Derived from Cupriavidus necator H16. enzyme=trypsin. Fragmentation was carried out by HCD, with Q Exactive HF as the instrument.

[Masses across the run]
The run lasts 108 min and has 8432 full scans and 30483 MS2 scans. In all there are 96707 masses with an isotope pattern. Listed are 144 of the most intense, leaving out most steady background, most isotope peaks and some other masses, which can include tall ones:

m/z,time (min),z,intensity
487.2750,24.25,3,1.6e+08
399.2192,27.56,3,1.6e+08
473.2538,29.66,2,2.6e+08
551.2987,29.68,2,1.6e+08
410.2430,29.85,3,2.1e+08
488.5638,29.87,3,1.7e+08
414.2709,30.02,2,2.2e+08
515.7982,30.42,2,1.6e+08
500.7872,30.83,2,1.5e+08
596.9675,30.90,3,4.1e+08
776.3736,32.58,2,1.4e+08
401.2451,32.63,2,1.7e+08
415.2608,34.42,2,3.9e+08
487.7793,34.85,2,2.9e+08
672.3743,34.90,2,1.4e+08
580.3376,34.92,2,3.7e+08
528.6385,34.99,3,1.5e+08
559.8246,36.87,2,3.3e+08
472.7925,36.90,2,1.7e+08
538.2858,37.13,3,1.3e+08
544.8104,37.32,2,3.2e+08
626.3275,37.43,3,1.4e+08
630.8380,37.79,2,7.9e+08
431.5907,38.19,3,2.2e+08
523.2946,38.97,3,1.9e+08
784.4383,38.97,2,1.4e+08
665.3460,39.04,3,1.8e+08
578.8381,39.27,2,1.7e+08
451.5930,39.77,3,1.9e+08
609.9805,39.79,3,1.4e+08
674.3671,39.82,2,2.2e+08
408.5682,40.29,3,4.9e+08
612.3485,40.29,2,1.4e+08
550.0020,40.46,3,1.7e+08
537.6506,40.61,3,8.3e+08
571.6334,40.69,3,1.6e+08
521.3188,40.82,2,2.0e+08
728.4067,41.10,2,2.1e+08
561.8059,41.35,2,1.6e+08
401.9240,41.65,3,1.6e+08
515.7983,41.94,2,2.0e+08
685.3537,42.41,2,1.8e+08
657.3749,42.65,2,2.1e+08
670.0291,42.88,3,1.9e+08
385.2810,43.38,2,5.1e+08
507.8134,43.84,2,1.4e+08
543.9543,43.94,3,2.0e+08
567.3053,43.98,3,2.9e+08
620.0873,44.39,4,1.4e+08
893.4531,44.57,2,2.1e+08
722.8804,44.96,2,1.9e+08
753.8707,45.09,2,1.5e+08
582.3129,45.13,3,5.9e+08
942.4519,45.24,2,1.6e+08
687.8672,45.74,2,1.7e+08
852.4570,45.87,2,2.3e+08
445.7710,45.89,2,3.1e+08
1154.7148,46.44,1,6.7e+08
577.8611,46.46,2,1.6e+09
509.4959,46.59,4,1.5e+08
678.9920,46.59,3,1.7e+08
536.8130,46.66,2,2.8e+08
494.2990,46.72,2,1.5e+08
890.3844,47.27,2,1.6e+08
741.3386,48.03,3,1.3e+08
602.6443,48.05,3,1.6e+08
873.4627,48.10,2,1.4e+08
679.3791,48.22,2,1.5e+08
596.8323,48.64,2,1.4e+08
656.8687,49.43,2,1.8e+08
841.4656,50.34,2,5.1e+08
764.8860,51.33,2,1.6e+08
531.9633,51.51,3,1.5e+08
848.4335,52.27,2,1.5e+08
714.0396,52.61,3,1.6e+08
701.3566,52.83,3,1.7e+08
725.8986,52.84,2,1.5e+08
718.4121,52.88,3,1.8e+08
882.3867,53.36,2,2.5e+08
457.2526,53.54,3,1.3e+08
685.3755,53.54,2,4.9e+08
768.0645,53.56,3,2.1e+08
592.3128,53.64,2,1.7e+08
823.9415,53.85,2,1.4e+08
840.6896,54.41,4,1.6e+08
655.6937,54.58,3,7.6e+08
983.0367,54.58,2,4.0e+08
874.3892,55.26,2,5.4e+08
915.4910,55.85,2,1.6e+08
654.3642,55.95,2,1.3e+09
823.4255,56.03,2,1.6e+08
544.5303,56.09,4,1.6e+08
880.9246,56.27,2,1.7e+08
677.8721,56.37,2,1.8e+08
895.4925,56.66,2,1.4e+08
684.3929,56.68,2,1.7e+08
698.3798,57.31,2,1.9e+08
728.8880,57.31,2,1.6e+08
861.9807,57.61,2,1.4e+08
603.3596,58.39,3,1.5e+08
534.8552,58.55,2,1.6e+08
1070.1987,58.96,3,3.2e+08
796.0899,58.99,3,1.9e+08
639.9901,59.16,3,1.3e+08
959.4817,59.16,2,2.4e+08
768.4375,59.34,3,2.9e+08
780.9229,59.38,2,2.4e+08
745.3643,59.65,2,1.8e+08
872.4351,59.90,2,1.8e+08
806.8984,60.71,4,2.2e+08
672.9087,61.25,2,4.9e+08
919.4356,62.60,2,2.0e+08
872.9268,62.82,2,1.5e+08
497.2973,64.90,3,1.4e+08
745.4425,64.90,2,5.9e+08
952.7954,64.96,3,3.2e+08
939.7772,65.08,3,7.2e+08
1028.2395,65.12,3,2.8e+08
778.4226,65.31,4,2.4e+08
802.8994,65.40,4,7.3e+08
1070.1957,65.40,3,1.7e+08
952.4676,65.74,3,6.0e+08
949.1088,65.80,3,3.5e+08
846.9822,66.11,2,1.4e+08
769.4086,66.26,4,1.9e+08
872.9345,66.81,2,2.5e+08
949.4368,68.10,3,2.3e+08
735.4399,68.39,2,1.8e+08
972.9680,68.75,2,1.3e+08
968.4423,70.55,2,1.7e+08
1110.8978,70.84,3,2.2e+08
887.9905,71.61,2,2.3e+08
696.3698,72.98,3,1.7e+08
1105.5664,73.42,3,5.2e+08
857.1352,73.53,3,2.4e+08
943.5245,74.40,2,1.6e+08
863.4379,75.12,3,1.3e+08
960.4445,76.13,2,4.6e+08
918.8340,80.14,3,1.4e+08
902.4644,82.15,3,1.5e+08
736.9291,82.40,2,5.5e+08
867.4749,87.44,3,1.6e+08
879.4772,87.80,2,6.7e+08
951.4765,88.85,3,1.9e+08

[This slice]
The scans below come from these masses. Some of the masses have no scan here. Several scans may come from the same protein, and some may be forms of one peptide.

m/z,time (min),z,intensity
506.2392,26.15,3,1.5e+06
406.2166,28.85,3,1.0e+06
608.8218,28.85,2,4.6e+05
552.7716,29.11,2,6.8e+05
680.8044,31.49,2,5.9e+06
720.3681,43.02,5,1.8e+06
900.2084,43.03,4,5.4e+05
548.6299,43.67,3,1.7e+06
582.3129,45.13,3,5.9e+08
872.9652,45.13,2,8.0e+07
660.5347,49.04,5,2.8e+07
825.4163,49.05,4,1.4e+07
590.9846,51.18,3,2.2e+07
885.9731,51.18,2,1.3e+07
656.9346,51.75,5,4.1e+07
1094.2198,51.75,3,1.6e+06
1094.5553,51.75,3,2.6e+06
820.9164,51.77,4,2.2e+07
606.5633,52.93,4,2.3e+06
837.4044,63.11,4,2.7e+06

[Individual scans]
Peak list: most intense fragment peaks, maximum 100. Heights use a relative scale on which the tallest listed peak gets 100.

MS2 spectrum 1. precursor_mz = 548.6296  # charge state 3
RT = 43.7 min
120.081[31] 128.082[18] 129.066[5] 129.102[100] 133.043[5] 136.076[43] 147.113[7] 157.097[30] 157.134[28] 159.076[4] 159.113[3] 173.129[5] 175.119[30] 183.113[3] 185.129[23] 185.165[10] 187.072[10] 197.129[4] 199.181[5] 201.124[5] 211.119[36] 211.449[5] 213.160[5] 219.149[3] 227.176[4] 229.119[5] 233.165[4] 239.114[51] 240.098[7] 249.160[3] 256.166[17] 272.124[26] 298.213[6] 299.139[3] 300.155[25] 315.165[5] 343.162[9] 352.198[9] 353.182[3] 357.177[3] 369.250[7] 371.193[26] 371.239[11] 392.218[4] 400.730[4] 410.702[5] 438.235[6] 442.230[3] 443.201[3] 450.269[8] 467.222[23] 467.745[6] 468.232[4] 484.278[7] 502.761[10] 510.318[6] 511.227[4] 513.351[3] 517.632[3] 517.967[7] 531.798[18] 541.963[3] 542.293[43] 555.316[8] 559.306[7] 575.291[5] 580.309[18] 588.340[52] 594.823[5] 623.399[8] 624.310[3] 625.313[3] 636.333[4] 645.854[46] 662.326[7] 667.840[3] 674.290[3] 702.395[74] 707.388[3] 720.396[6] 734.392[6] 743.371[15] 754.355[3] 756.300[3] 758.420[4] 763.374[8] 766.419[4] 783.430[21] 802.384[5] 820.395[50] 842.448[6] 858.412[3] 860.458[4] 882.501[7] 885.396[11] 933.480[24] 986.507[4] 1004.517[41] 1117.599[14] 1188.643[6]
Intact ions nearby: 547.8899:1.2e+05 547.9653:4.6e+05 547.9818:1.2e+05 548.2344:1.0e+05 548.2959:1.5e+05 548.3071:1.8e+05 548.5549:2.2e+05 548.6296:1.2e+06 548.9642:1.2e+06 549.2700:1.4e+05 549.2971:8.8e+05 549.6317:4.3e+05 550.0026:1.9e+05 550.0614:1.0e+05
Suggested sequence: GVDALAIAIGTSHGAYK
Match confidence: secure
Annotation: a2 129.102, immonium Y 136.076, y1 147.113, b2 157.097, int. ALA 256.166, b3 272.124, int. LAI 298.213, int. DAL 300.155, a4 315.165, b4 343.162, int. ALAI 369.250, int. DALA 371.193, y8 2+ 410.702, y4 438.235, y10 2+ 502.761, y11 2+ 559.306, y5 575.291, y12 2+ 594.823, y6 662.326, y7 763.374, y8-H2O 802.384, y8 820.395, y9 933.480, y10-H2O 986.507, y10 1004.517, y11 1117.599, y12 1188.643

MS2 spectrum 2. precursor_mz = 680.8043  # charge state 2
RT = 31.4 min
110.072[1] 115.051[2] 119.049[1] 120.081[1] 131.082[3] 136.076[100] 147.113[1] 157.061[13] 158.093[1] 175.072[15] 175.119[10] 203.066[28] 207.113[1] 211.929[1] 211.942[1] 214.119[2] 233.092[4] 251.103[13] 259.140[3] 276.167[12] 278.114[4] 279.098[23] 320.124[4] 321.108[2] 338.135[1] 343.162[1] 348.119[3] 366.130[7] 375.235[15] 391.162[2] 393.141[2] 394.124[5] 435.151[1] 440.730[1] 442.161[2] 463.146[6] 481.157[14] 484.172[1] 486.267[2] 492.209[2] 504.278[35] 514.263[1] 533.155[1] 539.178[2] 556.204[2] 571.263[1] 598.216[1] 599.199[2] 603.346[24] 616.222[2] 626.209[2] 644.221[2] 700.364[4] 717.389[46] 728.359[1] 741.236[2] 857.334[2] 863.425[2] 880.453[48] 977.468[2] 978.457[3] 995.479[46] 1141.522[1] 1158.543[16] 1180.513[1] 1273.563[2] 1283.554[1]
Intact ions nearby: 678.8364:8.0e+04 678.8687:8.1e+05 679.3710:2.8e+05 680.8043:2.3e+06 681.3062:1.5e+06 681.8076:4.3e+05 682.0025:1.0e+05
Suggested sequence: SDYDYNVEVTR
Match confidence: secure
Annotation: immonium Y 136.076, y1-NH3 158.093, a2 175.072, y1 175.119, b2 203.066, int. NV 214.119, int. DY-CO 251.103, y2-NH3 259.140, y2 276.167, int. YN 278.114, int. DY 279.098, a3 338.135, int. NVE 343.162, b3-H2O 348.119, b3 366.130, y3 375.235, int. DYN 393.141, int. DYD 394.124, y7 2+ 440.730, int. YDY 442.161, b4-H2O 463.146, b4 481.157, y4-H2O 486.267, int. DYNV 492.209, y4 504.278, int. YDYN 556.204, y9-NH3 2+ 571.263, y5 603.346, a5 616.222, b5-H2O 626.209, b5 644.221, y6-NH3 700.364, y6 717.389, b6-NH3 741.236, b7 857.334, y7-NH3 863.425, y7 880.453, y8-H2O 977.468, y8-NH3 978.457, y8 995.479, y9-NH3 1141.522, y9 1158.543, y10 1273.563

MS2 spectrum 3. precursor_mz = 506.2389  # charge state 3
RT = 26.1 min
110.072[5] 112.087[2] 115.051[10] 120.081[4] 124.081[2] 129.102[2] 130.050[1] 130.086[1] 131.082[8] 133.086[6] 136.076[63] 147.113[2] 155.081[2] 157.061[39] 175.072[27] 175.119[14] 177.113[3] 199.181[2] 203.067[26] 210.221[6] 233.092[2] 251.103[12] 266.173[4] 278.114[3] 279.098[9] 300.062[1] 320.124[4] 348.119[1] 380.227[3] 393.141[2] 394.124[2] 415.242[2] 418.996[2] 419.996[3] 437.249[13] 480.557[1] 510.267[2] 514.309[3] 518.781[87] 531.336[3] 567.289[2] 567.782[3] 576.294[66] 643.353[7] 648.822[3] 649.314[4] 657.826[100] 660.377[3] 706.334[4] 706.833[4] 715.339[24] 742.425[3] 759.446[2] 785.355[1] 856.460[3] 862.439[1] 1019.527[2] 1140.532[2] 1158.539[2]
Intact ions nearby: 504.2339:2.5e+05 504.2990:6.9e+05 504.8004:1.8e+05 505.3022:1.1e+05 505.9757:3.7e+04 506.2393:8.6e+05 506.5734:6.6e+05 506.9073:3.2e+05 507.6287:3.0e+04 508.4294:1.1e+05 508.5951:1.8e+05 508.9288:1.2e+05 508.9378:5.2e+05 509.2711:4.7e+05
Compared with scan 2, the neutral mass is about 156.10 Da heavier. The peaks in common include scan 2's b2 and y1. Moved by the same mass, divided by the ion's charge: scan 2's y3 to 531.336 (y4 here), y4 to 660.377 (y5 here), y5 to 759.446 (y6 here), y7 2+ to 518.781 (y8 2+ here).
Suggested sequence: SDYDYNVEVTRR
Match confidence: secure
Annotation: immonium R-NH3 112.087, immonium Y 136.076, a2 175.072, y1 175.119, b2 203.067, int. DY-CO 251.103, y4 2+ 266.173, int. YN 278.114, int. DY 279.098, b3-H2O 348.119, y6 2+ 380.227, int. DYN 393.141, int. DYD 394.124, y3-NH3 415.242, y7 2+ 437.249, y8-NH3 2+ 510.267, y4-NH3 514.309, y8 2+ 518.781, y4 531.336, y9-H2O 2+ 567.289, y9-NH3 2+ 567.782, y9 2+ 576.294, y5-NH3 643.353, y10-H2O 2+ 648.822, y10-NH3 2+ 649.314, y10 2+ 657.826, y5 660.377, y11-H2O 2+ 706.334, y11-H2O 2+ 13C 706.833, y11 2+ 715.339, y6-NH3 742.425, y6 759.446, y7-NH3 856.460, y8-NH3 1019.527

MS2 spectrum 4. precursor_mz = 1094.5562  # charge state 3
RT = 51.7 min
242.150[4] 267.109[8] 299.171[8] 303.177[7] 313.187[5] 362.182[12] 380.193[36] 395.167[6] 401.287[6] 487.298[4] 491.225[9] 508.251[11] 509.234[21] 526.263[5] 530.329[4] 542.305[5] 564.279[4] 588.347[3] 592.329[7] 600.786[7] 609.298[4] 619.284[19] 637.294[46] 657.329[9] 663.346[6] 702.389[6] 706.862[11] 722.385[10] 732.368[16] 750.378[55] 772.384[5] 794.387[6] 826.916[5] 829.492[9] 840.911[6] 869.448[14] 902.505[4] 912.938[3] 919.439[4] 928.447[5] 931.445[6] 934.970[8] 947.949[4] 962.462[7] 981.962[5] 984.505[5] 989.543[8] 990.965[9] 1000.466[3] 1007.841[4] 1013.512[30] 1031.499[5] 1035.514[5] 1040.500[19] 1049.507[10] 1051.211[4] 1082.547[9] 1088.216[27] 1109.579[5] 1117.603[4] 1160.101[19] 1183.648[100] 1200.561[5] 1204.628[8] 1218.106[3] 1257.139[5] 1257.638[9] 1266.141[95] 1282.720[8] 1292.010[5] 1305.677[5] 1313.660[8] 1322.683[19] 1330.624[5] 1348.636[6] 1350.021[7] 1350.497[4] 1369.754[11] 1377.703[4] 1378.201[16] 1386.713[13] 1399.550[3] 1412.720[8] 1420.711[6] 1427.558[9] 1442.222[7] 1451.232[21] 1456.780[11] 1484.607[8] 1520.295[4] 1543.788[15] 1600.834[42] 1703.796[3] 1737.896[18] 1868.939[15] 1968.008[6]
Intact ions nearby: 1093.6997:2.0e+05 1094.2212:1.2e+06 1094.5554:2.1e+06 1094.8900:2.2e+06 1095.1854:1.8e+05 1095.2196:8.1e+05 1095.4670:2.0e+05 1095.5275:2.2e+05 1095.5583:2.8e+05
Suggested sequence: EIHEQIPDTHLVMHGSSSVPQEWLEIIR as its M+1 isotope
Match confidence: secure
Annotation: int. QI 242.150, int. HE 267.109, b3-H2O 362.182, b3 380.193, int. HEQ 395.167, y3 401.287, b4-H2O 491.225, int. IHEQ 508.251, b4 509.234, y4 530.329, int. PDTHL 564.279, y9 2+ 592.329, b10 2+ 600.786, a5 609.298, b5-H2O 619.284, b5 637.294, b11 2+ 657.329, int. PDTHLV 663.346, b12 2+ 706.862, a6 722.385, b6-H2O 732.368, b6 750.378, b13 2+ 772.384, y6 829.492, b14 2+ 840.911, y15 2+ 869.448, b16 2+ 912.938, y16 2+ 934.970, b17-NH3 2+ 947.949, b8 962.462, y17 2+ 984.505, b18-H2O 2+ 990.965, y26 3+ 1013.512, b19-H2O 2+ 1040.500, b19 2+ 1049.507, y27 3+ 1051.211, precursor-H2O 3+ 1088.216, y19 2+ 1109.579, y20 2+ 1160.101, y9 1183.648, b10 1200.561, y22-H2O 2+ 1257.139, y22-NH3 2+ 1257.638, y22 2+ 1266.141, y10 1282.720, b11 1313.660, y23 2+ 1322.683, y11 1369.754, y24-H2O 2+ 1377.703, y24-NH3 2+ 1378.201, y24 2+ 1386.713, b12 1412.720, y25-H2O 2+ 1442.222, y25 2+ 1451.232, y12 1456.780, y14 1600.834, y15 1737.896, y16 1868.939, y17 1968.008

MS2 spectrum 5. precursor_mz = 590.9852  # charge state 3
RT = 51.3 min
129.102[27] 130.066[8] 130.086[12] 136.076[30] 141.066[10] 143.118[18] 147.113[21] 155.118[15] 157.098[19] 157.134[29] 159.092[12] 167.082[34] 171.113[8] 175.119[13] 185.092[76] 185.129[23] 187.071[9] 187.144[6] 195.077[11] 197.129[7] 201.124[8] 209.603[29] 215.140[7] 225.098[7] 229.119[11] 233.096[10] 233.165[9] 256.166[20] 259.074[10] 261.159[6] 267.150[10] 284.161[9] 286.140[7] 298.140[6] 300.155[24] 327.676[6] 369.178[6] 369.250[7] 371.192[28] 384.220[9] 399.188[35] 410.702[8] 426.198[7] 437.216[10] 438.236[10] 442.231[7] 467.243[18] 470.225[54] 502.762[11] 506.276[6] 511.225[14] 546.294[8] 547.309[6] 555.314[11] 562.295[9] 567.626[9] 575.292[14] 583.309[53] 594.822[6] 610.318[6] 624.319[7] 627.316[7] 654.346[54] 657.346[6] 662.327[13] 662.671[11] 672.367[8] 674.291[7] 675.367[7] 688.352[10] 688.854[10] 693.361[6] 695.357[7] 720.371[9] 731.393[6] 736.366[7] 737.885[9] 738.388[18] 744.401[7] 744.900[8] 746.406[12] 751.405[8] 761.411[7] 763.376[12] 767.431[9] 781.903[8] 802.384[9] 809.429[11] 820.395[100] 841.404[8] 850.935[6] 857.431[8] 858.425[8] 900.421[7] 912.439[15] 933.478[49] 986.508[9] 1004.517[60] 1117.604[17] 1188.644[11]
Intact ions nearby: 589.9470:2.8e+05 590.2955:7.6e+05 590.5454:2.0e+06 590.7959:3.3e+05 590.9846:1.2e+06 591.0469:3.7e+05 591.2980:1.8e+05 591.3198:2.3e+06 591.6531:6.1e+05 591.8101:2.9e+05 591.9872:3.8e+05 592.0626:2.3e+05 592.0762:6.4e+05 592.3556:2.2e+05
Compared with scan 1, this peptide measures about 127.07 Da heavier. The peaks in common include that scan's y8, y8 2+, y9, y10, y10 2+, y11, y12 and y12 2+. Moved by the same mass: scan 1's b2 to 284.161 (b3 here), b3 to 399.188 (b4 here), b4 to 470.225 (b5 here).
Suggested sequence: (+26.02)-TGVDALAIAIGTSHGAYK
Match confidence: probable
Annotation: y1-H2O 129.102, y1-NH3 130.086, immonium Y 136.076, int. IG-CO 143.118, y1 147.113, a2 157.098, int. AL-CO 157.134, b2-H2O 167.082, int. IG 171.113, b2 185.092, int. AL 185.129, int. DA 187.071, int. SH 225.098, a3 256.166, b3 284.161, int. VDA 286.140, int. DAL 300.155, int. ALAI 369.250, a4 371.192, b4 399.188, y8 2+ 410.702, y4 438.236, a5 442.231, y9 2+ 467.243, b5 470.225, y10 2+ 502.762, a6 555.314, y5 575.292, b6 583.309, y12 2+ 594.822, b7 654.346, y6 662.327, b16 2+ 731.393, y15 2+ 744.401, y15 2+ 13C 744.900, y7 763.376, b8 767.431, y8-H2O 802.384, y8 820.395, y9 933.478, y10-H2O 986.508, y10 1004.517, y11 1117.604, y12 1188.644

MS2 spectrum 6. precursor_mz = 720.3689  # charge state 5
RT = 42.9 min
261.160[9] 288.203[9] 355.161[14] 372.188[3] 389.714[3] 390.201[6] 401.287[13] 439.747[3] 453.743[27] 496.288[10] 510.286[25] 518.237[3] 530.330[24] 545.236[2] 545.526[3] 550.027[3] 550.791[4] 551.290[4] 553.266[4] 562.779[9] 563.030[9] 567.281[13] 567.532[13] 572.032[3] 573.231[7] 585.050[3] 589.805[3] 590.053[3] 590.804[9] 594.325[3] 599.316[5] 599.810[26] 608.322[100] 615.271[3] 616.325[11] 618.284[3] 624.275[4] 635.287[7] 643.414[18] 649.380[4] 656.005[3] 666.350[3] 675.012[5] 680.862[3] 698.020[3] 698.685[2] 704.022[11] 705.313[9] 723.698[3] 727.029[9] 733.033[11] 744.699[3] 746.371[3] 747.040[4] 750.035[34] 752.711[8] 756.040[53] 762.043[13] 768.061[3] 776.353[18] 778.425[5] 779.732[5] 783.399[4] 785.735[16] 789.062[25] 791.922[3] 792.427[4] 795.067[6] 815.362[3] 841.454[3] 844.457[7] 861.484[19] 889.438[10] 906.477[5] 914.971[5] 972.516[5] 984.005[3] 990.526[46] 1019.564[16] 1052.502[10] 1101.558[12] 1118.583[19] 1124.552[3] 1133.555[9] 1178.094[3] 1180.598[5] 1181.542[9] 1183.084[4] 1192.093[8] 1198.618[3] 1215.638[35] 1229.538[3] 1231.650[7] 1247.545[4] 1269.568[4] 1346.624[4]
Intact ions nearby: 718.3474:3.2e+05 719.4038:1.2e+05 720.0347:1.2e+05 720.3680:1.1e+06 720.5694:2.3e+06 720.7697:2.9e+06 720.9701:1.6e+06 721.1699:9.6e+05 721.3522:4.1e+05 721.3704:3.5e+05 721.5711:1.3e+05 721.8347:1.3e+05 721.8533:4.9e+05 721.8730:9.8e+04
Suggested sequence: IREIHEQIPDTHLVM(+15.99)HGSSSVPQEW(+31.99)LEIIR
Match confidence: probable
Annotation: y2 288.203, int. PQE 355.161, b6 2+ 389.714, y3 401.287, b7 2+ 453.743, b8 2+ 510.286, y4 530.330, y8-H2O 2+ 550.791, y8-H2O 2+ 13C 551.290, int. PQEW(+31.99) 573.231, y9-H2O 2+ 599.316, y9-NH3 2+ 599.810, y9 2+ 608.322, b10 2+ 616.325, y5 643.414, b5 649.380, b16 3+ 656.005, b17 3+ 675.012, b18 3+ 704.022, b19 3+ 733.033, b20 3+ 762.043, b6 778.425, b13 2+ 791.922, b13 2+ 13C 792.427, b21 3+ 795.067, int. PQEW(+31.99)LE 815.362, b14 2+ 841.454, y6-NH3 844.457, y6 861.484, b7 906.477, b15 2+ 914.971, y7-H2O 972.516, y7 990.526, b8 1019.564, y8-NH3 1101.558, y8 1118.583, b21-H2O 2+ 1183.084, b21 2+ 1192.093, y9-NH3 1198.618, y9 1215.638, b10 1231.650

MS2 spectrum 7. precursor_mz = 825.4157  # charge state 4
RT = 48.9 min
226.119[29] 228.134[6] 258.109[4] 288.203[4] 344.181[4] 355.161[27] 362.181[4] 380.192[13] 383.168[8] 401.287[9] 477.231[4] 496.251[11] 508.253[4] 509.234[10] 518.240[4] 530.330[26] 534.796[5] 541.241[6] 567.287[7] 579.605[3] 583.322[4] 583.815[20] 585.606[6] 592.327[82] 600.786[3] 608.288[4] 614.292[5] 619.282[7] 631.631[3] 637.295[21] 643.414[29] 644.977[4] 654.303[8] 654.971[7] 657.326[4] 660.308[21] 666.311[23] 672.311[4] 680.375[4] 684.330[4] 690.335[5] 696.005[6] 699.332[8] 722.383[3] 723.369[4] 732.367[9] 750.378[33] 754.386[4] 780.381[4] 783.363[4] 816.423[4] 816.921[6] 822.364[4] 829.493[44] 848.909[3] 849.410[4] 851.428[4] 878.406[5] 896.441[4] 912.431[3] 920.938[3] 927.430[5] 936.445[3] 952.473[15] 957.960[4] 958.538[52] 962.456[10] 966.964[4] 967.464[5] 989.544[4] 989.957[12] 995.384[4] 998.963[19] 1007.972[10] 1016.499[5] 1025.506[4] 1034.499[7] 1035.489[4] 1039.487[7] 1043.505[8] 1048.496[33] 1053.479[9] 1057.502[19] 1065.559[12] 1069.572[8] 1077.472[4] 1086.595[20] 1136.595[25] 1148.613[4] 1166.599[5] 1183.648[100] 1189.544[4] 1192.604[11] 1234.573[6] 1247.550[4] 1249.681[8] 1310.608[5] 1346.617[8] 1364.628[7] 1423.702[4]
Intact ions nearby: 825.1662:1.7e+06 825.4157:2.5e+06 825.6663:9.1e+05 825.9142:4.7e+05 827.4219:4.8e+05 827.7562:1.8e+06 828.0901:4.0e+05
Suggested sequence: EIHEQIPDTHLVM(+15.99)HGSSSVPQEWLEIIR as its M+2 isotope
Match confidence: secure
Annotation: int. PQ 226.119, int. EQ 258.109, y2 288.203, int. PQE 355.161, b3-H2O 362.181, b3 380.192, y3 401.287, int. IHEQ 508.253, b4 509.234, y4 530.330, y8-H2O 2+ 534.796, int. PQEW 541.241, y9-H2O 2+ 583.322, y9-NH3 2+ 583.815, y9 2+ 592.327, b10 2+ 600.786, b16 3+ 614.292, b5-H2O 619.282, b5 637.295, y5 643.414, b11 2+ 657.326, b18 3+ 672.311, a6 722.383, b6-H2O 732.367, b6 750.378, b13 2+ 780.381, int. PQEWLE 783.363, y6 829.493, b14 2+ 848.909, b14 2+ 13C 849.410, b16 2+ 920.938, y7 958.538, b8 962.456, b18-H2O 2+ 998.963, b18 2+ 1007.972, b19-H2O 2+ 1048.496, b19 2+ 1057.502, y8-NH3 1069.572, y8 1086.595, y9 1183.648, b22 2+ 1234.573

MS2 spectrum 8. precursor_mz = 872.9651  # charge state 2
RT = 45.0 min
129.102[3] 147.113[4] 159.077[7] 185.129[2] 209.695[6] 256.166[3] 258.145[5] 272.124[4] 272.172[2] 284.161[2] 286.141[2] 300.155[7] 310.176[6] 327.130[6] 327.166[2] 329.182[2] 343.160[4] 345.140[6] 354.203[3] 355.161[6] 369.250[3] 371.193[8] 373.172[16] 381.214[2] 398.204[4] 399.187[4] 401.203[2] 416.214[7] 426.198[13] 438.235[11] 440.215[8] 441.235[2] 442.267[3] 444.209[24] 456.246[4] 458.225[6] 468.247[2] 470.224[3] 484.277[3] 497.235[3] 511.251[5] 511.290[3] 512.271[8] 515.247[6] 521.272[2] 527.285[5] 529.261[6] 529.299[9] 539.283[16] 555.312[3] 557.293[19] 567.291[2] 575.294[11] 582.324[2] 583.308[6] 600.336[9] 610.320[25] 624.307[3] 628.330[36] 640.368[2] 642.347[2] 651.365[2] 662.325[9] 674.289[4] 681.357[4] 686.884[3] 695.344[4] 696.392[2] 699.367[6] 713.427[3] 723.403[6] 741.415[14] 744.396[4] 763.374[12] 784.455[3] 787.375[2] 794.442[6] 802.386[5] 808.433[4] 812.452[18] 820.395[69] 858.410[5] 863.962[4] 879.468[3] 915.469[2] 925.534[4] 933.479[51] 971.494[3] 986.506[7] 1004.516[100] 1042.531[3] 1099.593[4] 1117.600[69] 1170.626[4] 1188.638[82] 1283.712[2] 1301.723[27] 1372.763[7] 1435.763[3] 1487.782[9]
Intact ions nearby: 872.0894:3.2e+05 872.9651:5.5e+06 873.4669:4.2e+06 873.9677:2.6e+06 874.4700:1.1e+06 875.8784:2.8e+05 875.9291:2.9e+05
Relative to scan 5, this peptide measures about 26.02 Da lighter. Shared peaks include that scan's y6, y7, y8, y9, y10, y11, y12 and y15 2+. Shifted by that mass: that scan's b2 to 159.077, b3 to 258.145, b4 to 373.172, b5 to 444.209, b6 to 557.293.
Suggested sequence: TGVDALAIAIGTSHGAYK
Match confidence: secure
Annotation: y1-H2O 129.102, y1 147.113, b2 159.077, int. AL 185.129, int. ALA 256.166, b3 258.145, int. GVD 272.124, int. VDA 286.141, int. DAL 300.155, y2 310.176, int. GVDA 343.160, b4-H2O 355.161, int. ALAI 369.250, int. DALA 371.193, b4 373.172, y3 381.214, a5 416.214, b5-H2O 426.198, y4 438.235, b5 444.209, a6 529.299, b6-H2O 539.283, b6 557.293, y5 575.294, a7 600.336, b7-H2O 610.320, b7 628.330, y13 2+ 651.365, y6 662.325, y14 2+ 686.884, b8-H2O 723.403, b8 741.415, y15 2+ 744.396, y7 763.374, a9 784.455, b9-H2O 794.442, y8-H2O 802.386, b9 812.452, y8 820.395, precursor-H2O 2+ 863.962, y9-H2O 915.469, b10 925.534, y9 933.479, y10-H2O 986.506, y10 1004.516, y11-H2O 1099.593, y11 1117.600, y12 1188.638, y13-H2O 1283.712, y13 1301.723, y14 1372.763, b16 1435.763, y15 1487.782

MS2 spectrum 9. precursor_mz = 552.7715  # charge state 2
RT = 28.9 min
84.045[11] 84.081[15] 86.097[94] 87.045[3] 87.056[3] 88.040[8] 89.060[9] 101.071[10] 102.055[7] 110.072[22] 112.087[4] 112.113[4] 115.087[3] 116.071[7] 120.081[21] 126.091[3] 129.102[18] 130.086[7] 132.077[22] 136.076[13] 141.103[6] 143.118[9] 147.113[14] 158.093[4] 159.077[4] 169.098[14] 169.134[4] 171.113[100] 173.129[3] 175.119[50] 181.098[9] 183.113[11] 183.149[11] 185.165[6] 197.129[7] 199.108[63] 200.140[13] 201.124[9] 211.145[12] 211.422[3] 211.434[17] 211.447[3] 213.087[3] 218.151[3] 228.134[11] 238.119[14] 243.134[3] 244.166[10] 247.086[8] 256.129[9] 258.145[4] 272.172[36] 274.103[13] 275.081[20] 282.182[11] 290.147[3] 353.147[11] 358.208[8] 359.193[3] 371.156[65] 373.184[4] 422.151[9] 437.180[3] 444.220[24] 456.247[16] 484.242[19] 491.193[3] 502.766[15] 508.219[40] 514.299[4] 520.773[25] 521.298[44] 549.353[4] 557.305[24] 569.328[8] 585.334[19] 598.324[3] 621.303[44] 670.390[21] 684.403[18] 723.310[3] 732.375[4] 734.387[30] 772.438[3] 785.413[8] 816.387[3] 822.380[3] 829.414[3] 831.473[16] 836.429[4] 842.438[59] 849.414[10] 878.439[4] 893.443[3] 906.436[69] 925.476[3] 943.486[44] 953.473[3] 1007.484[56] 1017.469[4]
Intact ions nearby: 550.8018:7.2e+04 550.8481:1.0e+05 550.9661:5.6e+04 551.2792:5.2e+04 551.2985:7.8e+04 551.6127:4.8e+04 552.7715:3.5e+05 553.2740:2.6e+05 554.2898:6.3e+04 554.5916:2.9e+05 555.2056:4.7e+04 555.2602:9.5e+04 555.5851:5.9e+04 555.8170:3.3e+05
Suggested sequence: PTGDILAM(+15.99)DR
Match confidence: secure
Annotation: immonium L/I 86.097, immonium D 88.040, immonium R-NH3 112.087, y1-NH3 158.093, int. TG 159.077, a2 171.113, y1 175.119, b2-H2O 181.098, b2 199.108, a3 228.134, b3-H2O 238.119, b3 256.129, int. TGD 274.103, y2 290.147, b4-H2O 353.147, b4 371.156, y3-CH4SO 373.184, y3 437.180, y4-CH4SO 444.220, a5 456.247, b5 484.242, y4-NH3 491.193, y4 508.219, precursor-CH4SO 2+ 520.773, y5-CH4SO 557.305, y5 621.303, y6-CH4SO 670.390, y6 734.387, y7-CH4SO 785.413, y8-CH4SO 842.438, y7 849.414, y8 906.436, y9-CH4SO 943.486, y9 1007.484

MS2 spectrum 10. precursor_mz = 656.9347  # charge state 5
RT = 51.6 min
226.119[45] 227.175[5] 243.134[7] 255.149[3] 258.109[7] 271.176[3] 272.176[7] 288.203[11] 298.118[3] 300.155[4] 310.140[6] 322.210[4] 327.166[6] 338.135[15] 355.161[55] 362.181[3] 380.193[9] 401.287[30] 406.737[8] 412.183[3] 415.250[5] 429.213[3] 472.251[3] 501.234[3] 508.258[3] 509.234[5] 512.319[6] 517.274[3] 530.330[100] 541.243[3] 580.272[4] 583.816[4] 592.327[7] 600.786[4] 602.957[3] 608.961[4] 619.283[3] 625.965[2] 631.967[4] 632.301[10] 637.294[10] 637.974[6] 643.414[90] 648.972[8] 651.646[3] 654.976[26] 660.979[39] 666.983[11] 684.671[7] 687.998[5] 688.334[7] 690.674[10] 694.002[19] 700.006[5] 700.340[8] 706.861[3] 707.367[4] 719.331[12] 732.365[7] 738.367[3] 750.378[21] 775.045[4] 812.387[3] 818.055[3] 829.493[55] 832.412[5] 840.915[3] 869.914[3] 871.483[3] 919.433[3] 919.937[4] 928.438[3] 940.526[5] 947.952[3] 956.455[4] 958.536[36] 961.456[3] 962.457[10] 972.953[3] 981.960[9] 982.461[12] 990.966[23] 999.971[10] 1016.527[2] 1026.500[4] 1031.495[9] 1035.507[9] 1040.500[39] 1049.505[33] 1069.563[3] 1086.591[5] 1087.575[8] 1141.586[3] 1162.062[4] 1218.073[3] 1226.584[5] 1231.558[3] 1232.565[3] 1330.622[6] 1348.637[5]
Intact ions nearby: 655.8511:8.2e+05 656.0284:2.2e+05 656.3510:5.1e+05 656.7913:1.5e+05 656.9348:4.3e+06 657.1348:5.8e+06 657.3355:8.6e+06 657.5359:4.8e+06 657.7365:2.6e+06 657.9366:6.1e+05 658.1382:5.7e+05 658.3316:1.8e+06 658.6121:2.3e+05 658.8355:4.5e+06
Compared with scan 6, this peptide measures about 317.17 Da lighter. The peaks in common include that scan's y2, y3, y4 and y5.
Suggested sequence: EIHEQIPDTHLVMHGSSSVPQEWLEIIR
Match confidence: secure
Annotation: int. PQ 226.119, int. II 227.175, b2 243.134, int. EQ 258.109, y2-NH3 271.176, y2 288.203, y5 2+ 322.210, int. PQE 355.161, b3-H2O 362.181, b3 380.193, y3 401.287, y6-NH3 2+ 406.737, y6 2+ 415.250, int. EWL 429.213, b4 509.234, y4-H2O 512.319, y4 530.330, int. PQEW 541.243, y9-NH3 2+ 583.816, y9 2+ 592.327, b10 2+ 600.786, b16 3+ 608.961, b5-H2O 619.283, b5 637.294, b17 3+ 637.974, y5 643.414, b18 3+ 666.983, b19 3+ 700.006, b19 3+ 13C 700.340, b12 2+ 706.861, b12 2+ 13C 707.367, b6 750.378, b21 3+ 775.045, b22 3+ 818.055, y6 829.493, b14 2+ 840.915, y7-H2O 940.526, b17 2+ 956.455, y7 958.536, b8 962.457, b18-H2O 2+ 990.966, b18 2+ 999.971, b19-H2O 2+ 1040.500, b19 2+ 1049.505, y8-NH3 1069.563, y8 1086.591, b21 2+ 1162.062, b22-NH3 2+ 1218.073, b22 2+ 1226.584

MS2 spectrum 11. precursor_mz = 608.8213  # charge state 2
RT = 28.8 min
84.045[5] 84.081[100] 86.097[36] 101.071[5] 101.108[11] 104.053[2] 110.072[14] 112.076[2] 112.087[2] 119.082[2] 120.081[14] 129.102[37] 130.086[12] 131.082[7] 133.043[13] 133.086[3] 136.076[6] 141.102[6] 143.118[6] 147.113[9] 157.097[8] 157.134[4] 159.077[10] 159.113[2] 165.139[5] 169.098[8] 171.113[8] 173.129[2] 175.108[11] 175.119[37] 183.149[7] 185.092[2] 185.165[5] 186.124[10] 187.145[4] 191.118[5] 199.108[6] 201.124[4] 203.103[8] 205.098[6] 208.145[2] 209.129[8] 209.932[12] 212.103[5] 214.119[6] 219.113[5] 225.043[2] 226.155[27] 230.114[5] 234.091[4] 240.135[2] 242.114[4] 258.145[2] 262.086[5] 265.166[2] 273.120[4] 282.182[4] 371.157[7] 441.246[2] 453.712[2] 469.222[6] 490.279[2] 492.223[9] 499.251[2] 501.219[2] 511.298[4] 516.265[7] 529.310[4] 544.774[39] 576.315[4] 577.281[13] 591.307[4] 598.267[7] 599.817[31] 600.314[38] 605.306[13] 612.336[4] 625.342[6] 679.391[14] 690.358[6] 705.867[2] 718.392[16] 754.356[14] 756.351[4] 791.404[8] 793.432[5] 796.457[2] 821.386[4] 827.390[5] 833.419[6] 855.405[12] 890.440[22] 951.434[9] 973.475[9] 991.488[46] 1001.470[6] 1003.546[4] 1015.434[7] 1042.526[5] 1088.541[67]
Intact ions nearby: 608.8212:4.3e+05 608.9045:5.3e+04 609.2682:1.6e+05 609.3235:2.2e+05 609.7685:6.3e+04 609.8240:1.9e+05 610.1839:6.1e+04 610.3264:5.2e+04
Suggested sequence: KPTGDILAMDR
Match confidence: secure
Annotation: immonium K-NH3 84.081, immonium L/I 86.097, a1 101.108, immonium M 104.053, immonium R-NH3 112.087, int. TG-CO 131.082, int. TG 159.077, int. PT-CO 171.113, y1 175.119, int. PT 199.108, b2-H2O 208.145, b2-NH3 209.129, b2 226.155, y2-NH3 273.120, int. PTGD 371.157, y4 492.223, b5 499.251, y10 2+ 544.774, precursor-H2O 2+ 599.817, precursor-NH3 2+ 600.314, y5 605.306, b6 612.336, y6 718.392, b8 796.457, y7 833.419, y8 890.440, y9-H2O 973.475, y9 991.488, b10 1042.526, y10 1088.541

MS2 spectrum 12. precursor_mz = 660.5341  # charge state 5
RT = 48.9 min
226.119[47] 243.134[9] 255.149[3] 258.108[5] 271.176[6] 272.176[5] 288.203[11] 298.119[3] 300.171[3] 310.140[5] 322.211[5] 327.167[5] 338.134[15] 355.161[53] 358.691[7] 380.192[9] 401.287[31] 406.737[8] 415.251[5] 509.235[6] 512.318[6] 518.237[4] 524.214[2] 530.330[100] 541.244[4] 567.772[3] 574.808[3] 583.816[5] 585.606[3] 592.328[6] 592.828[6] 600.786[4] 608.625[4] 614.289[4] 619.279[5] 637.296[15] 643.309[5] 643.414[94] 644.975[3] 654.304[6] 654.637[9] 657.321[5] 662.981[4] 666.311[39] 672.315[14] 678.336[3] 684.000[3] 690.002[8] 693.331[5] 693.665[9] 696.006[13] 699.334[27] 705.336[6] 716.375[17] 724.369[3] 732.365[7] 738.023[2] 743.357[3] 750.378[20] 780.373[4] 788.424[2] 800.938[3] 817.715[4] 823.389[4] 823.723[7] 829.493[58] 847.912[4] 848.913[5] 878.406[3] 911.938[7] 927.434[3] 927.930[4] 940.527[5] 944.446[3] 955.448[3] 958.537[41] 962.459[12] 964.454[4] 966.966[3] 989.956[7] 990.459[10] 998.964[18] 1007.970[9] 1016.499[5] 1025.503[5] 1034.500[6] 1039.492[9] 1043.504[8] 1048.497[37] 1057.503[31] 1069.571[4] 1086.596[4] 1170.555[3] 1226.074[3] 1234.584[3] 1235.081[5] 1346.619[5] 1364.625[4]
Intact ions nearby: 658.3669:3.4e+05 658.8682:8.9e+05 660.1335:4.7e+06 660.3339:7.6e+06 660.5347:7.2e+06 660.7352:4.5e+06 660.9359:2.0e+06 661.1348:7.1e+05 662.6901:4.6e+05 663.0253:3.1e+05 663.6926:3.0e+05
Suggested sequence: EIHEQIPDTHLVM(+15.99)HGSSSVPQEWLEIIR as its M+2 isotope
Match confidence: secure
Annotation: int. PQ 226.119, b2 243.134, int. EQ 258.108, y2-NH3 271.176, int. WL-CO 272.176, y2 288.203, int. WL 300.171, y5 2+ 322.211, int. PQE 355.161, b3 380.192, y3 401.287, y6-NH3 2+ 406.737, y6 2+ 415.251, b4 509.235, y4-H2O 512.318, y4 530.330, int. PQEW 541.244, y9-NH3 2+ 583.816, y9 2+ 592.328, y9 2+ 13C 592.828, b10 2+ 600.786, b16 3+ 614.289, b5-H2O 619.279, b5 637.296, b17 3+ 643.309, y5 643.414, b18 3+ 672.315, b19 3+ 705.336, b6-H2O 732.365, b6 750.378, b13 2+ 780.373, b22 3+ 823.389, b22 3+ 13C 823.723, y6 829.493, b14 2+ 848.913, b16-H2O 2+ 911.938, y7-H2O 940.527, b8-H2O 944.446, b17-H2O 2+ 955.448, y7 958.537, b8 962.459, b17 2+ 964.454, b18-H2O 2+ 998.964, b18 2+ 1007.970, b19-H2O 2+ 1048.497, b19 2+ 1057.503, y8-NH3 1069.571, y8 1086.596, b22-NH3 2+ 1226.074, b22 2+ 1234.584, b22 2+ 13C 1235.081

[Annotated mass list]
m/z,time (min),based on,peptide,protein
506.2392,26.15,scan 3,SDYDYNVEVTRR,cbbAC
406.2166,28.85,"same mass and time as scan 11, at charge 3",KPTGDILAMDR,cbbAC
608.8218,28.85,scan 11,KPTGDILAMDR,cbbAC
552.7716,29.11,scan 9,PTGDILAM(+15.99)DR,cbbAC
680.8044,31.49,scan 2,SDYDYNVEVTR,cbbAC
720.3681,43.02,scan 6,IREIHEQIPDTHLVM(+15.99)HGSSSVPQEW(+31.99)LEIIR,cbbAC (or a close relative)
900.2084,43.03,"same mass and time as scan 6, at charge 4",IREIHEQIPDTHLVM(+15.99)HGSSSVPQEW(+31.99)LEIIR,cbbAC (or a close relative)
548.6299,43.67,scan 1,GVDALAIAIGTSHGAYK,cbbAC (or a close relative)
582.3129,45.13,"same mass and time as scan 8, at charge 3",TGVDALAIAIGTSHGAYK,cbbAC (or a close relative)
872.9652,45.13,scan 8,TGVDALAIAIGTSHGAYK,cbbAC (or a close relative)
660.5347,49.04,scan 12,EIHEQIPDTHLVM(+15.99)HGSSSVPQEWLEIIR as its M+2 isotope,cbbAC (or a close relative)
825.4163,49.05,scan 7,EIHEQIPDTHLVM(+15.99)HGSSSVPQEWLEIIR as its M+2 isotope,cbbAC (or a close relative)
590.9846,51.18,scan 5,(+26.02)-TGVDALAIAIGTSHGAYK,cbbAC (or a close relative)
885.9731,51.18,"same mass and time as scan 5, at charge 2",(+26.02)-TGVDALAIAIGTSHGAYK,cbbAC (or a close relative)
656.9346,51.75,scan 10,EIHEQIPDTHLVMHGSSSVPQEWLEIIR,cbbAC (or a close relative)
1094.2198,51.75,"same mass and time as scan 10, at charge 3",EIHEQIPDTHLVMHGSSSVPQEWLEIIR,cbbAC (or a close relative)
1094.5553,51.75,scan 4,EIHEQIPDTHLVMHGSSSVPQEWLEIIR as its M+1 isotope,cbbAC (or a close relative)
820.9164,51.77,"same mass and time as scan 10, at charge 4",EIHEQIPDTHLVMHGSSSVPQEWLEIIR,cbbAC (or a close relative)
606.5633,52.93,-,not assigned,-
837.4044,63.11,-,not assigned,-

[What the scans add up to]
- Scans 1, 2, 3, 4, 5, 6, 7, 8, 9, 10, 11 and 12: 8 peptides of Fructose-bisphosphate aldolase, chromosomal (cbbAC, Q59100). These scans cover residues 116-127, 185-202 and 206-246 of its 345 residues. 4 of the peptides could also come from a close relative.